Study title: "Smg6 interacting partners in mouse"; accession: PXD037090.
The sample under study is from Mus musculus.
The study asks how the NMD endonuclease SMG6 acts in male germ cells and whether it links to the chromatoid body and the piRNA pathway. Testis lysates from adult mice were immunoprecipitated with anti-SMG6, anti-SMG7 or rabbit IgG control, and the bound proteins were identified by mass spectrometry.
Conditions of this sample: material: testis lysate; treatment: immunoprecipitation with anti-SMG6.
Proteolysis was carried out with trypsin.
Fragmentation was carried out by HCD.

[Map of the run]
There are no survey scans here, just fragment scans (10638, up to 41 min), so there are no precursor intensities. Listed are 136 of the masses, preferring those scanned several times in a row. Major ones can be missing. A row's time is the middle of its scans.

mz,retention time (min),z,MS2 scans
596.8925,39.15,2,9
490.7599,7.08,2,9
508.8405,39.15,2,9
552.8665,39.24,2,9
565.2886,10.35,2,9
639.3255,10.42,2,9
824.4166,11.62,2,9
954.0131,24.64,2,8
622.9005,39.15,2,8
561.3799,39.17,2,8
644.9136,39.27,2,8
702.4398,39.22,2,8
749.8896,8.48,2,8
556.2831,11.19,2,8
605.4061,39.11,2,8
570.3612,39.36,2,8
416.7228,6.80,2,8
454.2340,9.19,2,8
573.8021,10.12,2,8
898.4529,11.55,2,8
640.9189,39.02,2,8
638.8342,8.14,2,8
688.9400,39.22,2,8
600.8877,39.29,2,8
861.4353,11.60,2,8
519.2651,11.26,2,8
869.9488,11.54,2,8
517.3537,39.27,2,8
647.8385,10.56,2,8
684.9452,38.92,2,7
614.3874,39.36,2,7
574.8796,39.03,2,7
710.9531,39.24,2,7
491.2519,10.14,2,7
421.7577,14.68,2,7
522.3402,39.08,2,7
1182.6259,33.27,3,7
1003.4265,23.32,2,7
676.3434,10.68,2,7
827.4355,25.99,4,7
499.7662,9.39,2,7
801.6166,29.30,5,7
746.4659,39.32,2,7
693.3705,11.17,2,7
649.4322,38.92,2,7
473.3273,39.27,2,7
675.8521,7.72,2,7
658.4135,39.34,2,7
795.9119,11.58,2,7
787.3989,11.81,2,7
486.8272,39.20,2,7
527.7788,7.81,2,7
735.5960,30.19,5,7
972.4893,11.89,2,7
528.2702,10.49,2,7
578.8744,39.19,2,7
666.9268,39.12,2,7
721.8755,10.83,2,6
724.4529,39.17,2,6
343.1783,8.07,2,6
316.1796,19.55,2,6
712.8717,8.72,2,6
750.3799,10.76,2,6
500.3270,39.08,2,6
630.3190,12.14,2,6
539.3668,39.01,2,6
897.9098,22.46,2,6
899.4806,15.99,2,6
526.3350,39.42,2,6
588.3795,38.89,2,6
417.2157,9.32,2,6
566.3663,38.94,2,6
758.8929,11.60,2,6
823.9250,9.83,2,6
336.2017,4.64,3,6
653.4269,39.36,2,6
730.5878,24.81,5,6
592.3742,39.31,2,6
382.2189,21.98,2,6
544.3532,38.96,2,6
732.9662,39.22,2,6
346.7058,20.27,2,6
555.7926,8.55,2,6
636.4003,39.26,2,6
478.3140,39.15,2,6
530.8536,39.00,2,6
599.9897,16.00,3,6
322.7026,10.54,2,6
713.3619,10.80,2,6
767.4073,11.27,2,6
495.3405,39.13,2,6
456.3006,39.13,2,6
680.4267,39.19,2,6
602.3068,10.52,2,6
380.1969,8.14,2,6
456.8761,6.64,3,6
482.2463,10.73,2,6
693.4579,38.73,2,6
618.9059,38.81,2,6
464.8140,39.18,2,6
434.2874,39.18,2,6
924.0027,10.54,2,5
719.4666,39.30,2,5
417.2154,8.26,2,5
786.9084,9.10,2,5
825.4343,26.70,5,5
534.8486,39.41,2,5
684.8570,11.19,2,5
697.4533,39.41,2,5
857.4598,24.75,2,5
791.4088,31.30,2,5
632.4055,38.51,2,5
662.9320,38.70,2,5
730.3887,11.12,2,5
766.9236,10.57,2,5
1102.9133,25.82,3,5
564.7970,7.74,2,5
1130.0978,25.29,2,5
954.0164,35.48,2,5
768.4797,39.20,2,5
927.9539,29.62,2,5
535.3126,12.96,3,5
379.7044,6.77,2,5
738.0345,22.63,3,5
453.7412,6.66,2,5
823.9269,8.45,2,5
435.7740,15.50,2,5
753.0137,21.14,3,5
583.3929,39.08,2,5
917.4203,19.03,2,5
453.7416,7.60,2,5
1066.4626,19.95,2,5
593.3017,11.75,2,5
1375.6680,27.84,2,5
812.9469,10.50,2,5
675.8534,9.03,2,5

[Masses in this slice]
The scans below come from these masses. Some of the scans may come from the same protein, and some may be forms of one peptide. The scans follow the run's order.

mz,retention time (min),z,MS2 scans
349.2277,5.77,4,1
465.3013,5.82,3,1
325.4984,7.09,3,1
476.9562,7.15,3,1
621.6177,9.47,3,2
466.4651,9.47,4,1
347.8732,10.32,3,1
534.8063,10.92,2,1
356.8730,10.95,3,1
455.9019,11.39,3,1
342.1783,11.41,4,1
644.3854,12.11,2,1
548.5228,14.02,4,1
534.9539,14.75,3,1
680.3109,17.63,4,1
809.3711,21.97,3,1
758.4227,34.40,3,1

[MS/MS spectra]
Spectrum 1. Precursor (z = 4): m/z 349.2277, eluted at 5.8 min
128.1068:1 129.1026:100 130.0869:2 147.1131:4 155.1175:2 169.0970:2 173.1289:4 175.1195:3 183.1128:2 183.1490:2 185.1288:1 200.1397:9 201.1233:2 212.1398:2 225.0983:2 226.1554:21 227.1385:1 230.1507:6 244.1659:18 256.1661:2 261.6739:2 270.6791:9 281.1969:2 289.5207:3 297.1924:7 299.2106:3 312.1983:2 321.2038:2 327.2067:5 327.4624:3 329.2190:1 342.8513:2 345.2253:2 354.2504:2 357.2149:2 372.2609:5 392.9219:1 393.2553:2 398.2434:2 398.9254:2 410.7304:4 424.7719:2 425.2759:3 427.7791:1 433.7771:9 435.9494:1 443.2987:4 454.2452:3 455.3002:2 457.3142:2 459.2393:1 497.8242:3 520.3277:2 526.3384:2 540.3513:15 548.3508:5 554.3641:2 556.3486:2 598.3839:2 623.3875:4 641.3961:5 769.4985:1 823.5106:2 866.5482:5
Interpretation: AKVTKPKTPAKPK
How sure: 99%
Could also be: none found
Protein: Histone H1.1 (H1-1, P43275)
What each peak is: 129.1026 = y1-H2O; 130.0869 = y1-NH3; 147.1131 = y1; 183.1128 = b2-NH3; 200.1397 = b2; 226.1554 = y2-H2O; 227.1385 = y2-NH3; 244.1659 = y2; 256.1661 = b5-NH3²⁺; 270.6791 = y5²⁺; 281.1969 = b3-H2O; 289.5207 = y8³⁺; 297.1924 = int PAK; 299.2106 = b3; 312.1983 = y6-H2O²⁺; 321.2038 = y6²⁺; 329.2190 = int KVT; 354.2504 = y3-H2O; 372.2609 = y3; 398.2434 = int KTPA; 398.9254 = y11³⁺; 424.7719 = y8-H2O²⁺; 427.7791 = b8²⁺; 433.7771 = y8²⁺; 443.2987 = y4; 455.3002 = int TKPK; 457.3142 = int KVTK; 497.8242 = y9²⁺; 540.3513 = y5; 548.3508 = y10²⁺; 623.3875 = y6-H2O; 641.3961 = y6; 769.4985 = y7; 866.5482 = y8

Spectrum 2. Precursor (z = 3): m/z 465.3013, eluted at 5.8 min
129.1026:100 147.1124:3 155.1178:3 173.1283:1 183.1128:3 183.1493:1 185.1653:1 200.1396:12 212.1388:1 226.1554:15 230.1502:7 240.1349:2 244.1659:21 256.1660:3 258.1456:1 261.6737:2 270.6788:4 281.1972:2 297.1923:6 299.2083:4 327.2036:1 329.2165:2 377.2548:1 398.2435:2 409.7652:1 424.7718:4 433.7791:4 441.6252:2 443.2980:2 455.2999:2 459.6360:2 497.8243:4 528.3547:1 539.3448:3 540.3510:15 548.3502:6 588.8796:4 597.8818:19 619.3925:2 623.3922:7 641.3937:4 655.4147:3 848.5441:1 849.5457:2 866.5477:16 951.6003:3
The same neutral mass as scan 1, at another charge and at about the same time. Shared peaks include scan 1's y4, y5, y5²⁺, y6, y8, y8²⁺, y9²⁺ and y10²⁺.
Interpretation: AKVTKPKTPAKPK
How sure: 99%
Could also be: none found
Protein: Histone H1.1 (H1-1, P43275)
What each peak is: 129.1026 = y1-H2O; 147.1124 = y1; 183.1128 = b2-NH3; 200.1396 = b2; 212.1388 = int TK-H2O; 226.1554 = y2-H2O; 230.1502 = int TK; 244.1659 = y2; 256.1660 = b5-NH3²⁺; 270.6788 = y5²⁺; 281.1972 = b3-H2O; 297.1923 = int PAK; 299.2083 = b3; 327.2036 = int TKP; 329.2165 = int KVT; 377.2548 = b7²⁺; 398.2435 = int KTPA; 424.7718 = y8-H2O²⁺; 433.7791 = y8²⁺; 441.6252 = y12³⁺; 443.2980 = y4; 455.2999 = int TKPK; 497.8243 = y9²⁺; 528.3547 = b5; 539.3448 = y10-H2O²⁺; 540.3510 = y5; 548.3502 = y10²⁺; 588.8796 = y11-H2O²⁺; 597.8818 = y11²⁺; 623.3922 = y6-H2O; 641.3937 = y6; 848.5441 = y8-H2O; 866.5477 = y8; 951.6003 = b9

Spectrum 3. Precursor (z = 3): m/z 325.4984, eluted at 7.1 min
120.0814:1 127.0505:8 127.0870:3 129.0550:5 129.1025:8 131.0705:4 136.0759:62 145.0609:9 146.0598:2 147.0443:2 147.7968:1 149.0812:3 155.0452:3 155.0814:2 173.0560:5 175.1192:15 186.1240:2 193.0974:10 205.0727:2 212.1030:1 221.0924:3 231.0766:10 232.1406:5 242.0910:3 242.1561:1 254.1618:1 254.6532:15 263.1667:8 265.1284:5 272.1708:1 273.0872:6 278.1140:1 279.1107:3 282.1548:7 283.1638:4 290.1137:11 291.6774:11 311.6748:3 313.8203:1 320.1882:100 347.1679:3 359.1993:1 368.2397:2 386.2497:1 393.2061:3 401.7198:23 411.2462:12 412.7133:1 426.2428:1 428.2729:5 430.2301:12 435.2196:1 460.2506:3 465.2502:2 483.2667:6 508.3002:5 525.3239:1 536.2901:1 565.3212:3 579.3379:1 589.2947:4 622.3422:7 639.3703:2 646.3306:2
Interpretation: DGYGGPPRR
How sure: 99%
Could also be: none found
Protein: RNA-binding motif protein, X chromosome (Rbmx, Q9WV02)
What each peak is: 127.0870 = int GP-CO; 136.0759 = imm(Y); 145.0609 = a2; 155.0452 = b2-H2O; 155.0814 = int GP; 173.0560 = b2; 175.1192 = y1; 193.0974 = int GY-CO; 212.1030 = int GGP; 221.0924 = int GY; 254.1618 = int PR; 254.6532 = y4-NH3²⁺; 263.1667 = y4²⁺; 278.1140 = int GYG; 283.1638 = y5-NH3²⁺; 291.6774 = y5²⁺; 311.6748 = y6-NH3²⁺; 320.1882 = y6²⁺; 393.2061 = y7-NH3²⁺; 401.7198 = y7²⁺; 411.2462 = y3-NH3; 428.2729 = y3; 430.2301 = y8²⁺; 508.3002 = y4-NH3; 525.3239 = y4; 565.3212 = y5-NH3; 622.3422 = y6-NH3; 639.3703 = y6

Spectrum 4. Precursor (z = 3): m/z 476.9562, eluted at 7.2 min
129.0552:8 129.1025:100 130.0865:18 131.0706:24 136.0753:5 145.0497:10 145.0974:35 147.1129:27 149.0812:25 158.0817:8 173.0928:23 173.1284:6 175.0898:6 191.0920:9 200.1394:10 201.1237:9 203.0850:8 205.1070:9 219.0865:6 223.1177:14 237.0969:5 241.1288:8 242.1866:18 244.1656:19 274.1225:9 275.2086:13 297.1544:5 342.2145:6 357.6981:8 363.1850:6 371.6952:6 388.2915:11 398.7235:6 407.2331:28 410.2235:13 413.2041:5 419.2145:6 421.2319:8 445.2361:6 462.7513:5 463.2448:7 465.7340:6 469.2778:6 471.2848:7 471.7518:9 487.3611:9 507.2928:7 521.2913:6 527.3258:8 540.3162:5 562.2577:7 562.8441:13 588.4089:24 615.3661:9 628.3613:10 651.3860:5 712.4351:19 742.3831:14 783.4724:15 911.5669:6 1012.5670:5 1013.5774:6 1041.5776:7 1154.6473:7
Interpretation: QSQRLTVLLDKK
How sure: 80%
Could also be: KQSQRLTVLLDK 5%
Protein: T cell receptor alpha variable 10N (Trav10n, A0A075B622), if the peptide is right
What each peak is for the first candidate: 129.1025 = y1-H2O; 130.0865 = y1-NH3; 147.1129 = y1; 275.2086 = y2; 357.6981 = b6²⁺; 398.7235 = b7-NH3²⁺; 407.2331 = b7²⁺; 471.2848 = prec-NH3³⁺; 1154.6473 = b10

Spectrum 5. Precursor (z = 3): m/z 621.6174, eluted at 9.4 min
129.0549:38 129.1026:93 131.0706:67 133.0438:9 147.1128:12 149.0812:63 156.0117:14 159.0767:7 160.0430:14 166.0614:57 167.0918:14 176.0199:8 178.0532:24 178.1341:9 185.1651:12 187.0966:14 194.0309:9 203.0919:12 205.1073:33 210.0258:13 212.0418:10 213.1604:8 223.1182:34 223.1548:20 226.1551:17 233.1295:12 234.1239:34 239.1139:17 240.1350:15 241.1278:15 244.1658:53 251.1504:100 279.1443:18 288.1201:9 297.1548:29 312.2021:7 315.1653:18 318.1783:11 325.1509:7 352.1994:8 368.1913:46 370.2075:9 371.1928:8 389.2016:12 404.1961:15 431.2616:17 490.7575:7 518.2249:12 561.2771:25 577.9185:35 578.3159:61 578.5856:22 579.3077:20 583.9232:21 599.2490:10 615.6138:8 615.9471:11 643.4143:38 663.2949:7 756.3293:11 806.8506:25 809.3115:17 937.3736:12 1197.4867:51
Interpretation: IHTGEKPYQC[Carbamidomethyl]NMC[Carbamidomethyl]PK
How sure: 99%
Could also be: none found
Protein: Zinc finger protein with KRAB and SCAN domains 3 (Zkscan3, Q91VW9)
What each peak is: 129.1026 = y1-H2O; 133.0438 = imm(C(cam)); 147.1128 = y1; 223.1548 = a2; 226.1551 = y2-H2O; 244.1658 = y2; 251.1504 = b2; 288.1201 = int TGE; 297.1548 = int GEK-H2O; 315.1653 = int GEK; 352.1994 = b3; 404.1961 = y3; 583.9232 = y14³⁺; 599.2490 = y9²⁺; 615.6138 = prec-H2O³⁺; 615.9471 = prec-NH3³⁺; 663.2949 = y10²⁺; 756.3293 = y12²⁺; 806.8506 = y13²⁺; 809.3115 = y6; 937.3736 = y7; 1197.4867 = y9

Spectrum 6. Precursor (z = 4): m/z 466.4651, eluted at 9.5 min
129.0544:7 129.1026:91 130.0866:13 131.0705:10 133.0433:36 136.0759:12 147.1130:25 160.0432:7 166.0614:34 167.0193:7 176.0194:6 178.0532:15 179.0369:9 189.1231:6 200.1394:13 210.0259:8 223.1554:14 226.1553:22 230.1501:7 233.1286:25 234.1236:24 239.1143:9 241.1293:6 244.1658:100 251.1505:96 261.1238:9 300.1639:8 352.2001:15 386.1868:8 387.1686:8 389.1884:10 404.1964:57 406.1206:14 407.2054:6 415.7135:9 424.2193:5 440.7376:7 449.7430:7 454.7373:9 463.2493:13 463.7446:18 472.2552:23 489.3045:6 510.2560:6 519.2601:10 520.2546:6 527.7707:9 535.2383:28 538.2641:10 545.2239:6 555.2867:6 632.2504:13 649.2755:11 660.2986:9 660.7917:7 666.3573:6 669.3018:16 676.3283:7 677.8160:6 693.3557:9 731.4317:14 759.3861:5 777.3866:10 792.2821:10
Same neutral mass as scan 5, in a different charge state and at about the same time. Shared peaks include that scan's b2, b3, y1, y2 and y3.
Interpretation: IHTGEKPYQC[Carbamidomethyl]NMC[Carbamidomethyl]PK
How sure: 99%
Could also be: none found
Protein: Zinc finger protein with KRAB and SCAN domains 3 (Zkscan3, Q91VW9)
What each peak is: 129.1026 = y1-H2O; 130.0866 = y1-NH3; 133.0433 = imm(C(cam)); 136.0759 = imm(Y); 147.1130 = y1; 223.1554 = a2; 226.1553 = y2-H2O; 233.1286 = int PY-CO; 239.1143 = int HT; 244.1658 = y2; 251.1505 = b2; 261.1238 = int PY; 352.2001 = b3; 386.1868 = y3-H2O; 387.1686 = y3-NH3; 404.1964 = y3; 406.1206 = int C[Carbamidomethyl]NM; 454.7373 = b8-H2O²⁺; 463.7446 = b8²⁺; 519.2601 = b9-NH3²⁺; 520.2546 = b5-H2O; 527.7707 = b9²⁺; 535.2383 = y4; 538.2641 = b5; 632.2504 = y5-NH3; 649.2755 = y5; 666.3573 = b6; 792.2821 = y6-NH3

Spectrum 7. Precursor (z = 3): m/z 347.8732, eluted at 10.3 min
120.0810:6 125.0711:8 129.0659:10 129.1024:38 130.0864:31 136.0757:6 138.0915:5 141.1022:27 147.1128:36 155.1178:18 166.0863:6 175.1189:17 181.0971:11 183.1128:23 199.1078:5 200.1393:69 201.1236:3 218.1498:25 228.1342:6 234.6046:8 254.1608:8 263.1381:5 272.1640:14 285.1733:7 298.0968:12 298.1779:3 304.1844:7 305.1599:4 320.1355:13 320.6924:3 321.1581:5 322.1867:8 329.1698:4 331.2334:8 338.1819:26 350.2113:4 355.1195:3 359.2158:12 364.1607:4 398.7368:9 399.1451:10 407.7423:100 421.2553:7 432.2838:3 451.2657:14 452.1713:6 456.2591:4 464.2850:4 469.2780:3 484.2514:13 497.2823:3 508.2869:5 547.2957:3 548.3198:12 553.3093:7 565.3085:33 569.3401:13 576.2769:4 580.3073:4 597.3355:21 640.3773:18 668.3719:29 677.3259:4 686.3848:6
Interpretation: NLPRETLAK
How sure: 99%
Could also be: none found
Protein: RNA-binding protein FXR1 (Fxr1, Q61584)
What each peak is: 129.1024 = y1-H2O; 130.0864 = y1-NH3; 147.1128 = y1; 200.1393 = a2; 201.1236 = y2-NH3; 218.1498 = y2; 228.1342 = b2; 272.1640 = y5-H2O²⁺; 331.2334 = y3; 350.2113 = y6-H2O²⁺; 359.2158 = y6²⁺; 398.7368 = y7-H2O²⁺; 407.7423 = y7²⁺; 432.2838 = y4; 464.2850 = y8²⁺; 484.2514 = int PRET; 597.3355 = int PRETL; 668.3719 = int PRETLA

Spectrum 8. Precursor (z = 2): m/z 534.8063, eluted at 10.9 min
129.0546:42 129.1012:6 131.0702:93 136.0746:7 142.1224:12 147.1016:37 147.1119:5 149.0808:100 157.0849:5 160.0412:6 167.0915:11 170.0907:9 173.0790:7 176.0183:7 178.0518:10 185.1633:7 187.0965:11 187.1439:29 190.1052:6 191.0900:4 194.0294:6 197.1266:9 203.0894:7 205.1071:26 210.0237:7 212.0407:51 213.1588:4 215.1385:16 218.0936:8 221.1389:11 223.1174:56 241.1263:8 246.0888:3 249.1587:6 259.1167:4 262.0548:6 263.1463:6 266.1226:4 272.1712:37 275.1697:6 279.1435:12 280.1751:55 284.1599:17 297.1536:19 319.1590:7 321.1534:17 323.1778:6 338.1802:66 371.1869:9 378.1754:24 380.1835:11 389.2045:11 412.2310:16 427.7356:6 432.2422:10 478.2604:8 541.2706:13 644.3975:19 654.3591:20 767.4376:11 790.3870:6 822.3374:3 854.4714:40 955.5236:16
Interpretation: ITSLIEHQK
How sure: 99%
Could also be: none found
Protein: Zinc finger protein with KRAB and SCAN domains 3 (Zkscan3, Q91VW9)
What each peak is: 129.1012 = y1-H2O; 147.1119 = y1; 187.1439 = a2; 197.1266 = b2-H2O; 215.1385 = b2; 275.1697 = y2; 284.1599 = b3-H2O; 412.2310 = y3; 427.7356 = y7²⁺; 478.2604 = y8²⁺; 541.2706 = y4; 654.3591 = y5; 767.4376 = y6; 854.4714 = y7; 955.5236 = y8

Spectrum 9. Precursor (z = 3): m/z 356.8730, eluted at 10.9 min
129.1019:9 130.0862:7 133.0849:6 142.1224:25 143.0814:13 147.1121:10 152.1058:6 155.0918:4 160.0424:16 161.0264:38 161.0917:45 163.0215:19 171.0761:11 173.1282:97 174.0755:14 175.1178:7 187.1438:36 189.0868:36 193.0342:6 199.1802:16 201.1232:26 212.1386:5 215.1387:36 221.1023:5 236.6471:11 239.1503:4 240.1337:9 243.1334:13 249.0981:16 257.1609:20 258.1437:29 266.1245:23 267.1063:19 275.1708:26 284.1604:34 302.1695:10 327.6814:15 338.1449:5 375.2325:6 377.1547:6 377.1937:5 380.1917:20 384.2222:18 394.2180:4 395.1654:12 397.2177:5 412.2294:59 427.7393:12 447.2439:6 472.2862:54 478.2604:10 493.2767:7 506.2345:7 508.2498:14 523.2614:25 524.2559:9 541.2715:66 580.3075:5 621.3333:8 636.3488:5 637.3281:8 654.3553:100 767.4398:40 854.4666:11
The same neutral mass as scan 8, at another charge and at about the same time. Recurring here: that scan's y2, y3, y4, y5, y6, y7, y7²⁺ and y8²⁺.
Interpretation: ITSLIEHQK
How sure: 99%
Could also be: none found
Protein: Zinc finger protein with KRAB and SCAN domains 3 (Zkscan3, Q91VW9)
What each peak is: 129.1019 = y1-H2O; 130.0862 = y1-NH3; 147.1121 = y1; 161.0917 = int TS-CO; 171.0761 = int TS-H2O; 173.1282 = int SL-CO; 187.1438 = a2; 189.0868 = int TS; 201.1232 = int SL; 215.1387 = b2; 243.1334 = int IE; 249.0981 = int EH-H2O; 257.1609 = y2-H2O; 258.1437 = y2-NH3; 266.1245 = int HQ; 267.1063 = int EH; 275.1708 = y2; 284.1604 = b3-H2O; 302.1695 = b3; 327.6814 = y5²⁺; 377.1547 = int EHQ-H2O; 380.1917 = int IEH; 384.2222 = y6²⁺; 394.2180 = y3-H2O; 395.1654 = int EHQ; 412.2294 = y3; 427.7393 = y7²⁺; 478.2604 = y8²⁺; 493.2767 = int LIEH; 508.2498 = int IEHQ; 523.2614 = y4-H2O; 541.2715 = y4; 636.3488 = y5-H2O; 637.3281 = y5-NH3; 654.3553 = y5; 767.4398 = y6; 854.4666 = y7

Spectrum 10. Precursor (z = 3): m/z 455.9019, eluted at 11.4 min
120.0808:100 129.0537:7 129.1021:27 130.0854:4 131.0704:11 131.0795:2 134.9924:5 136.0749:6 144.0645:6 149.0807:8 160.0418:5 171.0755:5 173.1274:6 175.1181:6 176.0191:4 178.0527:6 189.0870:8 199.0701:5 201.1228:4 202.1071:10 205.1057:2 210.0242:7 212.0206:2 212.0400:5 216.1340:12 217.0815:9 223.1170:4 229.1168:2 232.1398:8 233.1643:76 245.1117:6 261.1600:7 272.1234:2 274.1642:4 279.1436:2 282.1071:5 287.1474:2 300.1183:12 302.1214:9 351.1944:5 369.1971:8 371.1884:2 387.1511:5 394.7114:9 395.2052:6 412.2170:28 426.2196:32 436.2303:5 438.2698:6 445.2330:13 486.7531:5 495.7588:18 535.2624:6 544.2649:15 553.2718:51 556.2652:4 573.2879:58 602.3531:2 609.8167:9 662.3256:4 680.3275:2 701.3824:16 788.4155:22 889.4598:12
Interpretation: FIDTTSKFGHGR
How sure: 99%
Could also be: none found
Protein: Large ribosomal subunit protein uL3 (Rpl3, P27659)
What each peak is: 120.0808 = imm(F); 171.0755 = int TS-H2O; 175.1181 = y1; 189.0870 = int TS; 199.0701 = int DT-H2O; 201.1228 = int ID-CO; 216.1340 = int SK; 217.0815 = int DT; 229.1168 = int ID; 232.1398 = y2; 233.1643 = a2; 261.1600 = b2; 287.1474 = y5²⁺; 351.1944 = y6²⁺; 369.1971 = y3; 394.7114 = y7²⁺; 426.2196 = y4; 436.2303 = y8-H2O²⁺; 445.2330 = y8²⁺; 486.7531 = y9-H2O²⁺; 495.7588 = y9²⁺; 544.2649 = y10-H2O²⁺; 553.2718 = y10²⁺; 556.2652 = y5-NH3; 573.2879 = y5; 609.8167 = y11²⁺; 701.3824 = y6; 788.4155 = y7; 889.4598 = y8

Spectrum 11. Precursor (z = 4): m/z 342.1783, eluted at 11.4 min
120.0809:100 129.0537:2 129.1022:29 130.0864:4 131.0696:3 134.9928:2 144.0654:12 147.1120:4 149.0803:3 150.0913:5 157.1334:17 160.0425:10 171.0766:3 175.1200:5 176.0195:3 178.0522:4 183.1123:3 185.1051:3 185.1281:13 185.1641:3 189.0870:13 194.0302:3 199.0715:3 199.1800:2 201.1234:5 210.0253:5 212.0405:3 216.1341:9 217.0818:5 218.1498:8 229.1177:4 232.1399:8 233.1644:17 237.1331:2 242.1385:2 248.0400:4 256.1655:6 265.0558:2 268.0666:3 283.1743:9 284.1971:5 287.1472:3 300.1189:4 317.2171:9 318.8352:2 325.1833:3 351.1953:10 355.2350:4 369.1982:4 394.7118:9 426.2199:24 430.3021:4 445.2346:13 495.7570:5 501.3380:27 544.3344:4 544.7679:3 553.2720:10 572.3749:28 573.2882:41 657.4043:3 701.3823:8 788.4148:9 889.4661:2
The same neutral mass as scan 10, at another charge and at about the same time. The peaks in common include scan 10's y6, y6²⁺, y7, y7²⁺, y8, y8²⁺, y9²⁺ and y10²⁺.
Interpretation: FIDTTSKFGHGR
How sure: 99%
Could also be: none found
Protein: Large ribosomal subunit protein uL3 (Rpl3, P27659)
What each peak is: 120.0809 = imm(F); 171.0766 = int TS-H2O; 175.1200 = y1; 185.1051 = y3²⁺; 189.0870 = int TS; 199.0715 = int DT-H2O; 201.1234 = int ID-CO; 216.1341 = int SK; 217.0818 = int DT; 229.1177 = int ID; 232.1399 = y2; 233.1644 = a2; 287.1472 = y5²⁺; 351.1953 = y6²⁺; 369.1982 = y3; 394.7118 = y7²⁺; 426.2199 = y4; 445.2346 = y8²⁺; 495.7570 = y9²⁺; 553.2720 = y10²⁺; 573.2882 = y5; 701.3823 = y6; 788.4148 = y7; 889.4661 = y8

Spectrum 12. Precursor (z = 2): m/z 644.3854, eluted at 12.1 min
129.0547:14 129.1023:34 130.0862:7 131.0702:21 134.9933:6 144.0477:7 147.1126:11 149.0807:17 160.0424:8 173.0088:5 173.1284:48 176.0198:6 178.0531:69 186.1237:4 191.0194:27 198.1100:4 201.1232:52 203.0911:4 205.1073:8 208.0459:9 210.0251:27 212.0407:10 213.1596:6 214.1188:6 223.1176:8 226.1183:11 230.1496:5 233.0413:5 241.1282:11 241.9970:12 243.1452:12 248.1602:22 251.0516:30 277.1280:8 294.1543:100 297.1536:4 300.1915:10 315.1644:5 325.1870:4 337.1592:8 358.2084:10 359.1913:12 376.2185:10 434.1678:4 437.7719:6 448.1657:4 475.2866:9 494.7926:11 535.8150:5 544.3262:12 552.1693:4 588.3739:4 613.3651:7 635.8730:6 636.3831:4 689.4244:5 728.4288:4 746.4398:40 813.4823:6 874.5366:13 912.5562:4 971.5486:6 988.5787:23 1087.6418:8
Interpretation: SLVNKGTLVQTK
How sure: 99%
Could also be: none found
Protein: Histone H1.1 (H1-1, P43275)
What each peak is: 129.1023 = y1-H2O; 130.0862 = y1-NH3; 147.1126 = y1; 173.1284 = a2; 201.1232 = b2; 230.1496 = y2-H2O; 248.1602 = y2; 300.1915 = b3; 358.2084 = y3-H2O; 359.1913 = y3-NH3; 376.2185 = y3; 437.7719 = y8²⁺; 475.2866 = y4; 494.7926 = y9²⁺; 535.8150 = y10-NH3²⁺; 544.3262 = y10²⁺; 588.3739 = y5; 635.8730 = prec-NH3²⁺; 689.4244 = y6; 728.4288 = y7-H2O; 746.4398 = y7; 813.4823 = b8; 874.5366 = y8; 912.5562 = b9; 971.5486 = y9-NH3; 988.5787 = y9; 1087.6418 = y10

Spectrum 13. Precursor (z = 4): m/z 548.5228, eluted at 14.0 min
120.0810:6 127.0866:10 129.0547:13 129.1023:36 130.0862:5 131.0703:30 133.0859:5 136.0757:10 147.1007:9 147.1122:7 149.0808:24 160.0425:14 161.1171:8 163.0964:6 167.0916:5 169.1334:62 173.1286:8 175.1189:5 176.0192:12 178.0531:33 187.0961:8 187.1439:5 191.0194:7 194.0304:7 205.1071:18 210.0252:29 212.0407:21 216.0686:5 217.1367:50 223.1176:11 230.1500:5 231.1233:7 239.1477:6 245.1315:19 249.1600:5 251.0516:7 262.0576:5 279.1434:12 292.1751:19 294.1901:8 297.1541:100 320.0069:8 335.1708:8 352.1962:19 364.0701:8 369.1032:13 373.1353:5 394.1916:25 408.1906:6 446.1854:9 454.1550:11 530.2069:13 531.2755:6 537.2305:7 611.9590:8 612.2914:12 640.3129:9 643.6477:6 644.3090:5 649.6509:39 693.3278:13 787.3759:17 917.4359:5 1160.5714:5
Interpretation: LMLMSRNEEATKHLEC[Carbamidomethyl]TK
How sure: 90%
Could also be: none found
Protein: RNA-binding protein FXR1 (Fxr1, Q61584)
What each peak is: 129.1023 = y1-H2O; 130.0862 = y1-NH3; 147.1122 = y1; 217.1367 = a2; 230.1500 = y2-H2O; 245.1315 = b2; 373.1353 = int NEE; 394.1916 = y6²⁺; 408.1906 = y3; 537.2305 = y4; 611.9590 = y15³⁺; 612.2914 = y15³⁺ 13C; 649.6509 = y16³⁺; 693.3278 = y17³⁺; 787.3759 = y6; 917.4359 = y15²⁺

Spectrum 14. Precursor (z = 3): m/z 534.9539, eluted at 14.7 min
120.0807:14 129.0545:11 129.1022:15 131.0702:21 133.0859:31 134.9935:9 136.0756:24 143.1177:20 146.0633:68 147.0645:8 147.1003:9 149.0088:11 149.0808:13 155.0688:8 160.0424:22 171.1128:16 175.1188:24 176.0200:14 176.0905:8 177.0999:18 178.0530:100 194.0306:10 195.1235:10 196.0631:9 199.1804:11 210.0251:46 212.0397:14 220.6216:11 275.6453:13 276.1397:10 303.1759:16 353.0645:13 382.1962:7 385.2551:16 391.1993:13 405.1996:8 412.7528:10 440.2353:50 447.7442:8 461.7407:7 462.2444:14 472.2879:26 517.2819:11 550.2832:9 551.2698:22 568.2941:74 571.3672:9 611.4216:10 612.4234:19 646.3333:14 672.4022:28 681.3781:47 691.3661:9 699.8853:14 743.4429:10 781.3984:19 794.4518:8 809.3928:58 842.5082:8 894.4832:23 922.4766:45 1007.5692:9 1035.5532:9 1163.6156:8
Interpretation: GFTRPSYLIQHQR
How sure: 99%
Could also be: none found
Protein: Zinc finger protein with KRAB and SCAN domains 3 (Zkscan3, Q91VW9)
What each peak is: 120.0807 = imm(F); 136.0756 = imm(Y); 175.1188 = y1; 177.0999 = a2; 220.6216 = y3²⁺; 276.1397 = y4-NH3²⁺; 303.1759 = y2; 405.1996 = b7²⁺; 440.2353 = y3; 461.7407 = b8²⁺; 462.2444 = b4; 550.2832 = y4-H2O; 551.2698 = y4-NH3; 568.2941 = y4; 646.3333 = b6; 681.3781 = y5; 691.3661 = y11-NH3²⁺; 699.8853 = y11²⁺; 781.3984 = a7; 809.3928 = b7; 894.4832 = a8; 922.4766 = b8; 1007.5692 = a9; 1035.5532 = b9; 1163.6156 = b10

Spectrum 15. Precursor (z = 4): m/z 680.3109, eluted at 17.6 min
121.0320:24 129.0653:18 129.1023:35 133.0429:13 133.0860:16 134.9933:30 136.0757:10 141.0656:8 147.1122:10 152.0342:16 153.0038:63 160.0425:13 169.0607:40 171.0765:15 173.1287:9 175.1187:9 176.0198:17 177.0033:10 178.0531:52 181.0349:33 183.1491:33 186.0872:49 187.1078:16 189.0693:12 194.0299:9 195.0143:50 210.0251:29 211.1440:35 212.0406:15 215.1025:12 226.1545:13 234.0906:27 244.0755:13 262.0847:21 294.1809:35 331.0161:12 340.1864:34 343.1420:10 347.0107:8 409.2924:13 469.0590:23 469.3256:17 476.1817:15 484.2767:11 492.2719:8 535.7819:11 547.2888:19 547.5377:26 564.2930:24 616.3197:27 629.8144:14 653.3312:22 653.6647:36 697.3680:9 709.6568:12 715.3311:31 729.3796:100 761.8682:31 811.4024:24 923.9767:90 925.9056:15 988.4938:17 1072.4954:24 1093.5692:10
Interpretation: C[Carbamidomethyl]TVDVPEDLREAC[Carbamidomethyl]ANENAHKDFK
How sure: 90%
Could also be: none found
Protein: RNA-binding protein FXR1 (Fxr1, Q61584)
What each peak is: 129.1023 = y1-H2O; 133.0429 = a1; 147.1122 = y1; 234.0906 = a2; 244.0755 = b2-H2O; 262.0847 = b2; 294.1809 = y2; 343.1420 = b3-H2O; 476.1817 = b4; 715.3311 = y18³⁺; 988.4938 = y8; 1072.4954 = y18²⁺

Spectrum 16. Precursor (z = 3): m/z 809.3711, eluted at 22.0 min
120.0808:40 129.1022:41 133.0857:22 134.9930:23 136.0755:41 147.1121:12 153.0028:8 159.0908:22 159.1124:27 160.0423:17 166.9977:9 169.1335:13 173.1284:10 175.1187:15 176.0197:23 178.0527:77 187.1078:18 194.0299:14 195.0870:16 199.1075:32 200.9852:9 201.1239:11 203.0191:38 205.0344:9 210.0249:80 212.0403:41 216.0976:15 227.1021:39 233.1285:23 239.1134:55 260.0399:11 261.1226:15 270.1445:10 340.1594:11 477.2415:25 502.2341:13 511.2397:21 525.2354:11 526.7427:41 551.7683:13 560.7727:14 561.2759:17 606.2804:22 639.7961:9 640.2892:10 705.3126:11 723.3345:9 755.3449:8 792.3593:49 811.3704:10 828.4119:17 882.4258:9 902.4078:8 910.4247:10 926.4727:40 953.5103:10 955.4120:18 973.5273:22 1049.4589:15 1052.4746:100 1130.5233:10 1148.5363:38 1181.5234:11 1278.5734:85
Interpretation: THTGDKDFFVPEPYWESQSR
How sure: 99%
Could also be: none found
Protein: Zinc finger protein with KRAB and SCAN domains 3 (Zkscan3, Q91VW9)
What each peak is: 120.0808 = imm(F); 136.0755 = imm(Y); 159.0908 = imm(W); 175.1187 = y1; 199.1075 = int PE-CO; 216.0976 = int SQ; 227.1021 = int PE; 233.1285 = int PY-CO; 239.1134 = b2; 261.1226 = int PY; 340.1594 = b3; 477.2415 = y4; 525.2354 = b9²⁺; 526.7427 = y8²⁺; 606.2804 = y5; 639.7961 = y10²⁺; 755.3449 = b7; 792.3593 = y6; 902.4078 = b8; 955.4120 = y7; 1049.4589 = b9; 1052.4746 = y8; 1130.5233 = b10-H2O; 1148.5363 = b10; 1181.5234 = y9; 1278.5734 = y10

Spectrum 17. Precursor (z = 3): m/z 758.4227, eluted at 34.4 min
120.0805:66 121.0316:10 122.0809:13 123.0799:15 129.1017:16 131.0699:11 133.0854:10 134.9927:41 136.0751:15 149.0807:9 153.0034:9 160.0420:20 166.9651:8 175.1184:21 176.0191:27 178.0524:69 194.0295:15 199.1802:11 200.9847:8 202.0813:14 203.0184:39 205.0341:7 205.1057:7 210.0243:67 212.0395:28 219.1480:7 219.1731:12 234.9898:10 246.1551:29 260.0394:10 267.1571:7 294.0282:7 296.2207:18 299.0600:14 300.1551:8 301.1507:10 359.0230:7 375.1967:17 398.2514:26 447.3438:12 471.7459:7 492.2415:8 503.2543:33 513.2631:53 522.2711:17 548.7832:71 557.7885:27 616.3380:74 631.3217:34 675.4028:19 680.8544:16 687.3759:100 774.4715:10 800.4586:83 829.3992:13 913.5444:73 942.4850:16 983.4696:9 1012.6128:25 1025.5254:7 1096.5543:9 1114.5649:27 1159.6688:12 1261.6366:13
Interpretation: NAKEAD[Methyl]VSLTAFVLIALQEAR
How sure: 40%
Could also be: NAK[Methyl]EADVSLTAFVLIALQEAR 30%; NAKE[Methyl]ADVSLTAFVLIALQEAR 15%
Protein: Complement C3 (C3, P01027)
What each peak is for the first candidate: 120.0805 = imm(F); 149.0807 = b3-NH3²⁺; 175.1184 = y1; 246.1551 = y2; 300.1551 = int AD[Methyl]V; 375.1967 = y3; 471.7459 = b9²⁺; 503.2543 = y4; 513.2631 = b10-H2O²⁺; 522.2711 = b10²⁺; 548.7832 = b11-H2O²⁺; 557.7885 = b11²⁺; 616.3380 = y5; 631.3217 = b12²⁺; 680.8544 = b13²⁺; 687.3759 = y6; 800.4586 = y7; 829.3992 = b8; 913.5444 = y8; 942.4850 = b9; 1012.6128 = y9; 1025.5254 = b10-H2O; 1096.5543 = b11-H2O; 1114.5649 = b11; 1159.6688 = y10; 1261.6366 = b12

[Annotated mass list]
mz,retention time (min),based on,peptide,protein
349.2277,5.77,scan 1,AKVTKPKTPAKPK,H1-1
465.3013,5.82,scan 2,AKVTKPKTPAKPK,H1-1
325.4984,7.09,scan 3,DGYGGPPRR,Rbmx
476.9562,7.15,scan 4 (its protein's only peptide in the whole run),QSQRLTVLLDKK (uncertain),"Trav10n, if the peptide is right (rests on one peptide)"
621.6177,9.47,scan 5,IHTGEKPYQC[Carbamidomethyl]NMC[Carbamidomethyl]PK,Zkscan3
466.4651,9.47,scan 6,IHTGEKPYQC[Carbamidomethyl]NMC[Carbamidomethyl]PK,Zkscan3
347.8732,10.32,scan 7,NLPRETLAK,Fxr1
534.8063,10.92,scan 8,ITSLIEHQK,Zkscan3
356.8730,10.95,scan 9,ITSLIEHQK,Zkscan3
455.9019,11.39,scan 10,FIDTTSKFGHGR,Rpl3
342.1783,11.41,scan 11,FIDTTSKFGHGR,Rpl3
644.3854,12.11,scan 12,SLVNKGTLVQTK,H1-1
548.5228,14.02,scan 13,LMLMSRNEEATKHLEC[Carbamidomethyl]TK,Fxr1
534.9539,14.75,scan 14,GFTRPSYLIQHQR,Zkscan3
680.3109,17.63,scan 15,C[Carbamidomethyl]TVDVPEDLREAC[Carbamidomethyl]ANENAHKDFK,Fxr1
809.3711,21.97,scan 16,THTGDKDFFVPEPYWESQSR,Zkscan3
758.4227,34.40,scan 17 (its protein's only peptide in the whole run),NAKEAD[Methyl]VSLTAFVLIALQEAR (site uncertain),C3 (rests on one peptide)

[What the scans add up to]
- Scans 1, 2 and 12: 2 peptides of Histone H1.1 (H1-1, P43275). These scans cover residues 88-99 and 194-206 of its 213 residues.
- Scans 5, 6, 8, 9, 14 and 16: 4 peptides of Zinc finger protein with KRAB and SCAN domains 3 (Zkscan3, Q91VW9). These scans cover residues 418-432, 446-465, 491-499 and 515-527 of its 553 residues.
- Scans 7, 13 and 15: 3 peptides of RNA-binding protein FXR1 (Fxr1, Q61584). These scans cover residues 129-151, 196-213 and 608-616 of its 677 residues.